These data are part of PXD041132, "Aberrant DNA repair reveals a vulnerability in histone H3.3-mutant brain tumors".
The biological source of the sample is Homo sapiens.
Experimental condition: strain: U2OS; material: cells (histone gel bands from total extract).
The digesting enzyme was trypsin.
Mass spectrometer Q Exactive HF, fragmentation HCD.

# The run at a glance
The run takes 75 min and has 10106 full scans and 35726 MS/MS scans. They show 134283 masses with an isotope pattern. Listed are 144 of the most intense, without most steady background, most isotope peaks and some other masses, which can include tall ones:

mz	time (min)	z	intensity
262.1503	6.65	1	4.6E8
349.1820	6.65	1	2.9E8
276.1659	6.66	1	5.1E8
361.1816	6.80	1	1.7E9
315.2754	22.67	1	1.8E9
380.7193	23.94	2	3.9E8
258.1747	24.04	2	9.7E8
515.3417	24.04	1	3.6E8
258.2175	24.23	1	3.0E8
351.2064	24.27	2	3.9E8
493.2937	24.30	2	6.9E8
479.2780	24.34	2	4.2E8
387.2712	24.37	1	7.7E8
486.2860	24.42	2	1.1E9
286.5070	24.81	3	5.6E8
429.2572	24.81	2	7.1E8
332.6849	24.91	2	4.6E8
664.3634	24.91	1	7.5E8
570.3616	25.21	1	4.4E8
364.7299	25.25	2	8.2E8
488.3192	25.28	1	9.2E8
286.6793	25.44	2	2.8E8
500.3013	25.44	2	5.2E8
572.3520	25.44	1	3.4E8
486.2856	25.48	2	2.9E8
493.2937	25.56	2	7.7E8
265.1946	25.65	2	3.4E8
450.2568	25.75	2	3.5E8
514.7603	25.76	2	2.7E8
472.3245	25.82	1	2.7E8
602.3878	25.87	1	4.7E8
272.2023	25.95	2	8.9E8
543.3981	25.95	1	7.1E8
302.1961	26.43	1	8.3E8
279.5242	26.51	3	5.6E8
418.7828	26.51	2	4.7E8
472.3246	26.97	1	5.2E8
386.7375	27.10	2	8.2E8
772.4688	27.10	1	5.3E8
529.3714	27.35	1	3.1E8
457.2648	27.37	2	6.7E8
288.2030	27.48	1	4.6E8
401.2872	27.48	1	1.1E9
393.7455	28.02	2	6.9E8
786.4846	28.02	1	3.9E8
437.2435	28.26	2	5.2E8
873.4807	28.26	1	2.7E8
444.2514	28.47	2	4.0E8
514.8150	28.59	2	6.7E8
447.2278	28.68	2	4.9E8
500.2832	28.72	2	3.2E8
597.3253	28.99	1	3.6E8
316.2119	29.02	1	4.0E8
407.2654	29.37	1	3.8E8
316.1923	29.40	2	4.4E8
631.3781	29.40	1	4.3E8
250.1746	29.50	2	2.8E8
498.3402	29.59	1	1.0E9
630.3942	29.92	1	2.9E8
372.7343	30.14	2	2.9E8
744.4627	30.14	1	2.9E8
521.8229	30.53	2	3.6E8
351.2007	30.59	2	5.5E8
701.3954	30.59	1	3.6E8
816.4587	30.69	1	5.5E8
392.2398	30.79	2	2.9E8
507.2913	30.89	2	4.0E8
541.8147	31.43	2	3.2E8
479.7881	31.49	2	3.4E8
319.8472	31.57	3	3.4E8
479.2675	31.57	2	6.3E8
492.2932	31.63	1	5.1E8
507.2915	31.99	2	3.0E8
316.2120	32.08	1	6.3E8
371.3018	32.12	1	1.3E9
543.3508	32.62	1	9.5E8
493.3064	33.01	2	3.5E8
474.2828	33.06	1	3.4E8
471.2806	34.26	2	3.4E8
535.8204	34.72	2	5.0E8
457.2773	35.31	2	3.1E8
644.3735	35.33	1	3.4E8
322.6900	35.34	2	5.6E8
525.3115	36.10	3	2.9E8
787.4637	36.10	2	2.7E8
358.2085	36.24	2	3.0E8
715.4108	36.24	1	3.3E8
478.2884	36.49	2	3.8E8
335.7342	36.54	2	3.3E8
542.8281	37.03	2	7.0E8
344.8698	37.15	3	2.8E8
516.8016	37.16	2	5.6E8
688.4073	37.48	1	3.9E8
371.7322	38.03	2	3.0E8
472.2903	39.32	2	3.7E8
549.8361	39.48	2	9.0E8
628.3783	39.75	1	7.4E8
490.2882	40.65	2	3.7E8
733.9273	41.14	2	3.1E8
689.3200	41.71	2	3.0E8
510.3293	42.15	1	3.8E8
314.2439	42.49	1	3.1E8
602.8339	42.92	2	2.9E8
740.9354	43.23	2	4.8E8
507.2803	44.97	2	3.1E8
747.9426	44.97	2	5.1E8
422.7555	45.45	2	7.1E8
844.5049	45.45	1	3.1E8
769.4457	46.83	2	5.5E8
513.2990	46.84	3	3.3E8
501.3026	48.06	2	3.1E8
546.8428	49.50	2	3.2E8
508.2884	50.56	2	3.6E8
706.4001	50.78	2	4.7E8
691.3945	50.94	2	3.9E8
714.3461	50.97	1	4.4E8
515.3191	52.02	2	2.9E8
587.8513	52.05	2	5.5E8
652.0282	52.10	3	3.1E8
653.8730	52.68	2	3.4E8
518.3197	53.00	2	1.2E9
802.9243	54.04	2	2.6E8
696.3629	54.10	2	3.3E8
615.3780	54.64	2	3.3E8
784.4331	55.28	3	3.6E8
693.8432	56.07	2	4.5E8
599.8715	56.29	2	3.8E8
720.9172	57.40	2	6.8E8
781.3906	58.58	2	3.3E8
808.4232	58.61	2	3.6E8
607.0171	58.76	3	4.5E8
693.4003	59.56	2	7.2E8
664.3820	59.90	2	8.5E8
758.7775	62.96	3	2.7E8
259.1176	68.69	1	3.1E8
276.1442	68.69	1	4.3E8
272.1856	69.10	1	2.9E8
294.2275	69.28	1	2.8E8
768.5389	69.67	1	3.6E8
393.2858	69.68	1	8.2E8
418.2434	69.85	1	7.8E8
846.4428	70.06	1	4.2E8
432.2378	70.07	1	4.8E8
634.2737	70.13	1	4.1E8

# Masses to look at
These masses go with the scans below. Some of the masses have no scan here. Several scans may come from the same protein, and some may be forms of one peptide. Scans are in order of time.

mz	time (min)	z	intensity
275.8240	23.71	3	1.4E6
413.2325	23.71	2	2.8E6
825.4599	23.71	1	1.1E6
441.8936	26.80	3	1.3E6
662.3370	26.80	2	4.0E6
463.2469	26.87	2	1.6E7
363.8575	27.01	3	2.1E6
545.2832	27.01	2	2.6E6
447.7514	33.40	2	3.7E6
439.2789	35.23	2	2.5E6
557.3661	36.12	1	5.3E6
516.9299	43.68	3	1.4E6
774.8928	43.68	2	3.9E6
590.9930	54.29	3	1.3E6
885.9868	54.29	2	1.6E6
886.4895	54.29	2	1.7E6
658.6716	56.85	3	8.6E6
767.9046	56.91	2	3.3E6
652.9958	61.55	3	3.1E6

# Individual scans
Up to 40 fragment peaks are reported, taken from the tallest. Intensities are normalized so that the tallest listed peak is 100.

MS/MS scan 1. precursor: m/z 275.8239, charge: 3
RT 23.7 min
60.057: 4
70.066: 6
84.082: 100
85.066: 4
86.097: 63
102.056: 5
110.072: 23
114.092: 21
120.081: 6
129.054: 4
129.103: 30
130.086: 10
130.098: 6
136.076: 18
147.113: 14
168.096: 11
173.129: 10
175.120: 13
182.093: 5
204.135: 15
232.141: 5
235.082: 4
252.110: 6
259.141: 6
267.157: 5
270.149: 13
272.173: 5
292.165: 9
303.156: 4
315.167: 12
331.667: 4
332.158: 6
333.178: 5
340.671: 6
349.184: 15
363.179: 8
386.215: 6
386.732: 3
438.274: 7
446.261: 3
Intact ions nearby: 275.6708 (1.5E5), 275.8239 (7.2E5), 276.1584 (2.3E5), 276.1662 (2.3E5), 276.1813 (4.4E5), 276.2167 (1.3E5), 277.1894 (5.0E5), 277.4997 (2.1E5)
Candidate: KNHLEGK
Confidence: 99%
From: Bifunctional phosphoribosylaminoimidazole carboxylase/phosphoribosylaminoimidazole succinocarboxamide synthetase (PAICS, P22234)
Peak assignments: 147.113 y1; 204.135 y2; 333.178 y3; 446.261 y4; 292.165 y5++; 349.184 y6++; 129.103 y1-H2O; 130.086 y1-NH3; 315.167 y3-H2O; 340.671 y6-NH3++; 363.179 b3-NH3; 182.093 b3-NH3++; 303.156 b5-NH3++; 331.667 b6-NH3++; 270.149 parent-NH3+++; 252.110 internal NH; 84.082 imm(K-NH3); 86.097 imm(L/I); 102.056 imm(E); 110.072 imm(H)

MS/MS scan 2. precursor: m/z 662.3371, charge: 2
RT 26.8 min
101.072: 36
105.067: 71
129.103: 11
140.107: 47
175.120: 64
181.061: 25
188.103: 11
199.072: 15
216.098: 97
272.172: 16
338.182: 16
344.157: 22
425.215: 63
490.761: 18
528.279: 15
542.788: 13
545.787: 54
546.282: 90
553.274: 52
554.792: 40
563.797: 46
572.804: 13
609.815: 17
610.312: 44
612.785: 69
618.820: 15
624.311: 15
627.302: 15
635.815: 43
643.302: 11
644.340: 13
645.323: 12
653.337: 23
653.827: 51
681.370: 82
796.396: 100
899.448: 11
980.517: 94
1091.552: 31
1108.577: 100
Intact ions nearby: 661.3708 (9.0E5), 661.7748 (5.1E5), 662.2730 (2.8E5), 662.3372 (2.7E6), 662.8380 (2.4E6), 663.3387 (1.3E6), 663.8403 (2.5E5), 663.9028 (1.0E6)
Candidate: SQQK(prop)DKQSYR
Confidence: 90%
From: Bifunctional phosphoribosylaminoimidazole carboxylase/phosphoribosylaminoimidazole succinocarboxamide synthetase (PAICS, P22234)
Peak assignments: 175.120 y1; 338.182 y2; 425.215 y3; 553.274 y4; 681.370 y5; 796.396 y6; 980.517 y7; 490.761 y7++; 1108.577 y8; 554.792 y8++; 618.820 y9++; 216.098 b2; 344.157 b3; 528.279 b4; 643.302 b5; 1091.552 y8-NH3; 545.787 y8-H2O++; 546.282 y8-NH3++; 609.815 y9-H2O++; 610.312 y9-NH3++; 199.072 b2-NH3; 188.103 a2; 653.337 parent-H2O++; 653.827 parent-NH3++; 101.072 imm(Q)

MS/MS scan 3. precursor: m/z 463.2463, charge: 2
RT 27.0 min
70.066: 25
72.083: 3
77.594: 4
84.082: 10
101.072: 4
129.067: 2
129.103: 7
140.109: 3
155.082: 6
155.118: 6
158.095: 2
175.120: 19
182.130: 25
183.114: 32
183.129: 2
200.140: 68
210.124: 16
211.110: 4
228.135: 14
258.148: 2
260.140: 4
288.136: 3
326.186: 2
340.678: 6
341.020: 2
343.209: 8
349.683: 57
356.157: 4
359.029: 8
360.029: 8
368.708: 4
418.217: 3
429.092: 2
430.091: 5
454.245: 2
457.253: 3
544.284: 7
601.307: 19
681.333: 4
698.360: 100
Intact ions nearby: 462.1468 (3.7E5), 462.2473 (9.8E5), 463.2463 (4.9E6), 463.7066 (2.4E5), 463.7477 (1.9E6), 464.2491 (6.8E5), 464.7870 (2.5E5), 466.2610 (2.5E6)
Candidate: QVPGSNPAR
Confidence: 99%
From: Melanoma-associated antigen 4 (MAGEA4, P43358)
Peak assignments: 175.120 y1; 343.209 y3; 457.253 y4; 544.284 y5; 601.307 y6; 698.360 y7; 349.683 y7++; 228.135 b2; 158.095 y1-NH3; 326.186 y3-NH3; 681.333 y7-NH3; 340.678 y7-H2O++; 210.124 b2-H2O; 211.110 b2-NH3; 101.072 a1; 200.140 a2; 454.245 parent-H2O++; 155.082 internal PG; 356.157 internal PGSN; 70.066 imm(P); 72.083 imm(V)

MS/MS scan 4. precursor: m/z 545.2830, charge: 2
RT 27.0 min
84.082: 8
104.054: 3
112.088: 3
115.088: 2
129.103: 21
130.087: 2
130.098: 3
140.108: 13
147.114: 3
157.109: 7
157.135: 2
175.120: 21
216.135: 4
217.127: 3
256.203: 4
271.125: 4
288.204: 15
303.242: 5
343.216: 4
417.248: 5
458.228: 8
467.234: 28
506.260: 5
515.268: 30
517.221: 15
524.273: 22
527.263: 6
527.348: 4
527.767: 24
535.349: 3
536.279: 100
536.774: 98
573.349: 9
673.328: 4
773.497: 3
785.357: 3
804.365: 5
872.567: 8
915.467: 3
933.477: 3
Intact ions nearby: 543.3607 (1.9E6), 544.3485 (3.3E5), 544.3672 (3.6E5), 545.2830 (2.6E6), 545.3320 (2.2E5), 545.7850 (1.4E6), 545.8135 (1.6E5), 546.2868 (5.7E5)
Candidate: MRNDRELR
Confidence: 95%
From: U6 snRNA-associated Sm-like protein LSm3 (LSM3, P62310)
Peak assignments: 175.120 y1; 288.204 y2; 417.248 y3; 573.349 y4; 517.221 b4; 673.328 b5; 458.228 b7++; 157.109 y1-H2O; 271.125 b2-NH3; 536.279 parent-H2O++; 536.774 parent-NH3++; 104.054 imm(M); 112.088 imm(R-NH3)

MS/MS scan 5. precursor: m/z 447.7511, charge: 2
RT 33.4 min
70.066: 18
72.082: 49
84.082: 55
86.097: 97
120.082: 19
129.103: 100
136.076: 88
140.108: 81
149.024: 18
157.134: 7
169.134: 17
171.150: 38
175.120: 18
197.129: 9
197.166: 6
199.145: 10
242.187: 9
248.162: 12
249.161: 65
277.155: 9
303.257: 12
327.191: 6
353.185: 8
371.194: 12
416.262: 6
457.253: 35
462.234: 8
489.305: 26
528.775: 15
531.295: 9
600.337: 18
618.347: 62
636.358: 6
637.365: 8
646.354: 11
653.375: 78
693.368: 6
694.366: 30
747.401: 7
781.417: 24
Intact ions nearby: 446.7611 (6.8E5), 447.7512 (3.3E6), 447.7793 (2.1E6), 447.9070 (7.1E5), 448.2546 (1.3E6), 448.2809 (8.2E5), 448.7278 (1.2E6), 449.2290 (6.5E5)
Candidate: LYEGK(prop)TK
Confidence: 90%
From: Bifunctional phosphoribosylaminoimidazole carboxylase/phosphoribosylaminoimidazole succinocarboxamide synthetase (PAICS, P22234)
Peak assignments: 248.162 y2; 489.305 y4; 618.347 y5; 781.417 y6; 277.155 b2; 129.103 y1-H2O; 600.337 y5-H2O; 249.161 a2; 353.185 internal EGK(prop)-H2O; 371.194 internal EGK(prop); 84.082 imm(K-NH3); 86.097 imm(L/I); 136.076 imm(Y)

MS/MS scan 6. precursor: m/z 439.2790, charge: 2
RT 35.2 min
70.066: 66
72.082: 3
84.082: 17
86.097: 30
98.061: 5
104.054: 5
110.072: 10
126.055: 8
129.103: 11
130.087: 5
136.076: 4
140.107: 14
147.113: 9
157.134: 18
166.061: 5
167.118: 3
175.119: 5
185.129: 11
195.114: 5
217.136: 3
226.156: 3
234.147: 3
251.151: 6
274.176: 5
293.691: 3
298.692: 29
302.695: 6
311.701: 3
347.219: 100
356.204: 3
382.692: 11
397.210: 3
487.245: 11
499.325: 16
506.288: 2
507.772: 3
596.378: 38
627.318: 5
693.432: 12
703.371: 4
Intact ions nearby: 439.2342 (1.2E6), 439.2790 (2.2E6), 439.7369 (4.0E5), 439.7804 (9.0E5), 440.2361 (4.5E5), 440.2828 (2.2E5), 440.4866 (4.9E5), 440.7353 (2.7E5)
Candidate: LAPPPKK(prop)A
Confidence: 85%
From: Astrocytic phosphoprotein PEA-15 (PEA15, Q15121)
Peak assignments: 274.176 y2; 499.325 y4; 596.378 y5; 298.692 y5++; 693.432 y6; 347.219 y6++; 185.129 b2; 302.695 b6++; 167.118 b2-H2O; 293.691 b6-H2O++; 157.134 a2; 195.114 internal PP; 226.156 internal PK; 70.066 imm(P); 84.082 imm(K-NH3); 86.097 imm(L/I)

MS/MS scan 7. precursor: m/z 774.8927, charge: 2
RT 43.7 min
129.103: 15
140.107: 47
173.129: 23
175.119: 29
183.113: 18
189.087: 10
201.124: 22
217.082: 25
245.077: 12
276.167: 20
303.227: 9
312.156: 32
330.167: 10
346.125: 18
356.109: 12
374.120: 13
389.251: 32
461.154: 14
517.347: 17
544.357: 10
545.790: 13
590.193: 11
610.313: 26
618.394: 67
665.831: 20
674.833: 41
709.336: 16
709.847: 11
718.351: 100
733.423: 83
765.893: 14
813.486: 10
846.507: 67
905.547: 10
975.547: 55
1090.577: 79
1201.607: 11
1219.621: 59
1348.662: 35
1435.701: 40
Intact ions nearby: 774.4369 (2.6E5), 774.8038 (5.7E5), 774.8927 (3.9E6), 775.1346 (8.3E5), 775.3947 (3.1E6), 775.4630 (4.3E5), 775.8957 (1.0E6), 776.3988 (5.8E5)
Candidate: ISEEDELDTKLTR
Confidence: 99%
From: Astrocytic phosphoprotein PEA-15 (PEA15, Q15121)
Peak assignments: 175.119 y1; 276.167 y2; 389.251 y3; 517.347 y4; 618.394 y5; 733.423 y6; 846.507 y7; 975.547 y8; 1090.577 y9; 545.790 y9++; 1219.621 y10; 610.313 y10++; 1348.662 y11; 674.833 y11++; 1435.701 y12; 718.351 y12++; 201.124 b2; 330.167 b3; 1201.607 y10-H2O; 665.831 y11-H2O++; 183.113 b2-H2O; 312.156 b3-H2O; 173.129 a2; 765.893 parent-H2O++; 189.087 internal SE-CO; 217.082 internal SE; 245.077 internal ED; 346.125 internal SEE; 356.109 internal EED-H2O; 374.120 internal EED; 461.154 internal SEED

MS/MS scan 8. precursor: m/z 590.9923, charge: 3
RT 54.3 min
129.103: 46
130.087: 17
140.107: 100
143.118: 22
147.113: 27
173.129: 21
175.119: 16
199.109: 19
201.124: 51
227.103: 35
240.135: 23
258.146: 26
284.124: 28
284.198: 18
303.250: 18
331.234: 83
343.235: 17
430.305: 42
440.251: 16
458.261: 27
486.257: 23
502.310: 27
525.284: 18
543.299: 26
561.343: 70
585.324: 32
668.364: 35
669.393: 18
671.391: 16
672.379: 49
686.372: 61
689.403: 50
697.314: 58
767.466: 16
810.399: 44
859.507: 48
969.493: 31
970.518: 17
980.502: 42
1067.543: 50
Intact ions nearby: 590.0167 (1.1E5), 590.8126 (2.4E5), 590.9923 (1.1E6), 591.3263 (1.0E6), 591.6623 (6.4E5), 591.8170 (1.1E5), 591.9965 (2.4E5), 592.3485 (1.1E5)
Candidate: DLKEVTPEGLQMVK(prop)K
Confidence: 90%
From: Bifunctional phosphoribosylaminoimidazole carboxylase/phosphoribosylaminoimidazole succinocarboxamide synthetase (PAICS, P22234)
Peak assignments: 147.113 y1; 331.234 y2; 430.305 y3; 561.343 y4; 689.403 y5; 859.507 y7; 543.299 y9++; 486.257 b4; 585.324 b5; 686.372 b6; 969.493 b9; 129.103 y1-H2O; 130.087 y1-NH3; 672.379 y5-NH3; 668.364 b6-H2O; 201.124 a2; 458.261 a4; 199.109 internal TP; 227.103 internal PE; 240.135 internal KE-H2O; 258.146 internal KE; 284.124 internal PEG; 284.198 internal VK(prop)

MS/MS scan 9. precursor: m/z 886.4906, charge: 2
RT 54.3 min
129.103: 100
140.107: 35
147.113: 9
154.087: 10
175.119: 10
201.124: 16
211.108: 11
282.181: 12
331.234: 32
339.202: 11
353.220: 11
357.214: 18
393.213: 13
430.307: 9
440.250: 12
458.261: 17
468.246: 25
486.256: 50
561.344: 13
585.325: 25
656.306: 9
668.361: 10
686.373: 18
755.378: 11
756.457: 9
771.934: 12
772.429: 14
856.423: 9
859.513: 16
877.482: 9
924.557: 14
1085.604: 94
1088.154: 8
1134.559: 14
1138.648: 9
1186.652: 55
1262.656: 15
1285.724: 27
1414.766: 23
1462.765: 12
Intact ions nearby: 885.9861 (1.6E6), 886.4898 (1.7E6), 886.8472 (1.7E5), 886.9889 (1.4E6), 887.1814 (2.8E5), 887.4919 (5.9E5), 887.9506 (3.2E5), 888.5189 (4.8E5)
Candidate: DLKEVTPEGLQMVK(prop)K selected as M+1
Confidence: 90%
From: Bifunctional phosphoribosylaminoimidazole carboxylase/phosphoribosylaminoimidazole succinocarboxamide synthetase (PAICS, P22234)
Peak assignments: 147.113 y1; 331.234 y2; 430.307 y3; 561.344 y4; 859.513 y7; 1085.604 y9; 1186.652 y10; 1285.724 y11; 1414.766 y12; 771.934 y13++; 357.214 b3; 486.256 b4; 585.325 b5; 686.373 b6; 129.103 y1-H2O; 211.108 b2-H2O; 339.202 b3-H2O; 468.246 b4-H2O; 668.361 b6-H2O; 201.124 a2; 458.261 a4; 877.482 parent-NH3++; 656.306 internal PEGLQM; 772.429 y13++ iso1

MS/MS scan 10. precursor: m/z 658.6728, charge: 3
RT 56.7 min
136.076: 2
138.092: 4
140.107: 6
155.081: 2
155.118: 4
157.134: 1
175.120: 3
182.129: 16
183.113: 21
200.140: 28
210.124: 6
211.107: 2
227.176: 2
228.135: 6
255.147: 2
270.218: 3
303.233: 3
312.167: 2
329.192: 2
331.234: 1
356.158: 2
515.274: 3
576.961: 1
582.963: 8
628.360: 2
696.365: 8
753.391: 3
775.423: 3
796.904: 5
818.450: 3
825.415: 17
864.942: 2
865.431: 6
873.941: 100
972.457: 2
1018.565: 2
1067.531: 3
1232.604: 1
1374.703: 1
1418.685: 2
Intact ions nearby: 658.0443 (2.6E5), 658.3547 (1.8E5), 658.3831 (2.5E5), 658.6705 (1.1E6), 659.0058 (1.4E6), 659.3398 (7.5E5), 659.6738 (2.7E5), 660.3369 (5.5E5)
Relative to scan 3, the neutral mass is about 1048.52 Da heavier. Shared peaks include scan 3's b2 and y1. Moved by the same mass, divided by the ion's charge: scan 3's y7++ to 873.941 (y15++ here).
Candidate: QVPGSNPARYEFLWGPR
Confidence: 99%
From: Melanoma-associated antigen 4 (MAGEA4, P43358)
Peak assignments: 175.120 y1; 329.192 y3; 515.274 y4; 628.360 y5; 775.423 y6; 1067.531 y8; 696.365 y11++; 753.391 y12++; 796.904 y13++; 825.415 y14++; 873.941 y15++; 582.963 y15+++; 228.135 b2; 255.147 y2-NH3; 312.167 y3-NH3; 1374.703 y11-NH3; 864.942 y15-H2O++; 865.431 y15-NH3++; 210.124 b2-H2O; 211.107 b2-NH3; 200.140 a2; 155.081 internal PG; 356.158 internal PGSN; 136.076 imm(Y)

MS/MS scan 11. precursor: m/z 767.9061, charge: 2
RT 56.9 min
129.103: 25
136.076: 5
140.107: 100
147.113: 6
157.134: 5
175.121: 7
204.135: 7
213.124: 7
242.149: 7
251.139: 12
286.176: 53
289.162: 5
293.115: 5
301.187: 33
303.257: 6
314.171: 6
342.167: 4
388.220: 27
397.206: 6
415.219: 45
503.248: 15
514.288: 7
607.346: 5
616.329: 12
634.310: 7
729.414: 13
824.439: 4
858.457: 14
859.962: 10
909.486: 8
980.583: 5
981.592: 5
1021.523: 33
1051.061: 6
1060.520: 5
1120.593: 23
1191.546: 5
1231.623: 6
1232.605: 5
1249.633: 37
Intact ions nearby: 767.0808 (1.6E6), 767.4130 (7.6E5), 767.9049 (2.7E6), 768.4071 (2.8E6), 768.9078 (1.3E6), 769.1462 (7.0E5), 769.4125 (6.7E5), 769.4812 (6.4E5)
Candidate: TK(prop)EVYELLDSPGK
Confidence: 90%
From: Bifunctional phosphoribosylaminoimidazole carboxylase/phosphoribosylaminoimidazole succinocarboxamide synthetase (PAICS, P22234)
Peak assignments: 147.113 y1; 204.135 y2; 301.187 y3; 388.220 y4; 503.248 y5; 616.329 y6; 729.414 y7; 858.457 y8; 1021.523 y9; 1120.593 y10; 1249.633 y11; 286.176 b2; 415.219 b3; 514.288 b4; 129.103 y1-H2O; 1231.623 y11-H2O; 1232.605 y11-NH3; 397.206 b3-H2O; 293.115 internal YE; 314.171 internal K(prop)E; 136.076 imm(Y)

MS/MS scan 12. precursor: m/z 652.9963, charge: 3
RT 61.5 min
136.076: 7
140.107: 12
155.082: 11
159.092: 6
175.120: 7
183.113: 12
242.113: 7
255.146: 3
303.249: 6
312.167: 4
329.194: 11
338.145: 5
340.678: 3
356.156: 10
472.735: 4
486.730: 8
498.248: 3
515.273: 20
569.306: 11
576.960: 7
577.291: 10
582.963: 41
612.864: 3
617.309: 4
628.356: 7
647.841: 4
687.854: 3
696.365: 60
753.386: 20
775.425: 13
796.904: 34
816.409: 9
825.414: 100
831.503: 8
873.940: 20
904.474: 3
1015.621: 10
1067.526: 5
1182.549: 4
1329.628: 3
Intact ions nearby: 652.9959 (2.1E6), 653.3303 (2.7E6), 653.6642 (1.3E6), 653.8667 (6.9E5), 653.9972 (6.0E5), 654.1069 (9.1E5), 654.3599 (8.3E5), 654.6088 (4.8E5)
Relative to scan 10, this peptide measures about 17.03 Da lighter. Shared peaks include scan 10's y6, y8, y11++, y12++, y13++, y14++, y15++ and y15+++.
Candidate: (pyro)-QVPGSNPARYEFLWGPR
Confidence: 99%
From: Melanoma-associated antigen 4 (MAGEA4, P43358)
Peak assignments: 175.120 y1; 329.194 y3; 515.273 y4; 628.356 y5; 775.425 y6; 904.474 y7; 1067.526 y8; 647.841 y10++; 696.365 y11++; 753.386 y12++; 796.904 y13++; 825.414 y14++; 873.940 y15++; 582.963 y15+++; 1182.549 b11; 1329.628 b12; 255.146 y2-NH3; 312.167 y3-NH3; 498.248 y4-NH3; 687.854 y11-NH3++; 816.409 y14-H2O++; 183.113 a2; 155.082 internal PG; 242.113 internal PGS; 356.156 internal PGSN; 617.309 internal PARYE; 136.076 imm(Y); 159.092 imm(W)

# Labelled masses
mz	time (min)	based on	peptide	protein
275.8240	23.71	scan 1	KNHLEGK	PAICS
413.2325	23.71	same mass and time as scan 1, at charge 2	KNHLEGK	PAICS
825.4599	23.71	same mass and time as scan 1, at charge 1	KNHLEGK	PAICS
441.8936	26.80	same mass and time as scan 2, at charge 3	SQQK(prop)DKQSYR	PAICS
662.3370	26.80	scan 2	SQQK(prop)DKQSYR	PAICS
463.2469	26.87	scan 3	QVPGSNPAR	MAGEA4
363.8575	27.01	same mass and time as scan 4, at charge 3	MRNDRELR	LSM3
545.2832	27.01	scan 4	MRNDRELR	LSM3
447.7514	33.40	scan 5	LYEGK(prop)TK	PAICS
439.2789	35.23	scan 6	LAPPPKK(prop)A	PEA15
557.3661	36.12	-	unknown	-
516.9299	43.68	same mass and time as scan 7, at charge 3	ISEEDELDTKLTR	PEA15
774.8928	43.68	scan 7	ISEEDELDTKLTR	PEA15
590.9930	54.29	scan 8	DLKEVTPEGLQMVK(prop)K	PAICS
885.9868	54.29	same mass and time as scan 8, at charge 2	DLKEVTPEGLQMVK(prop)K	PAICS
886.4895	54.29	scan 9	DLKEVTPEGLQMVK(prop)K selected as M+1	PAICS
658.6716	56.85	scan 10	QVPGSNPARYEFLWGPR	MAGEA4
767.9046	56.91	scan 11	TK(prop)EVYELLDSPGK	PAICS
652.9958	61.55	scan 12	(pyro)-QVPGSNPARYEFLWGPR	MAGEA4

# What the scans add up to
- Scans 1, 2, 5, 8, 9 and 11: 5 peptides of Bifunctional phosphoribosylaminoimidazole carboxylase/phosphoribosylaminoimidazole succinocarboxamide synthetase (PAICS, P22234). These scans cover residues 13-30, 47-53 and 223-247 of its 425 residues.
- Scans 3, 10 and 12: 2 peptides of Melanoma-associated antigen 4 (MAGEA4, P43358). These scans cover residues 261-277 of its 317 residues.
- Scans 6 and 7: 2 peptides of Astrocytic phosphoprotein PEA-15 (PEA15, Q15121). These scans cover residues 89-101 and 123-130 of its 130 residues.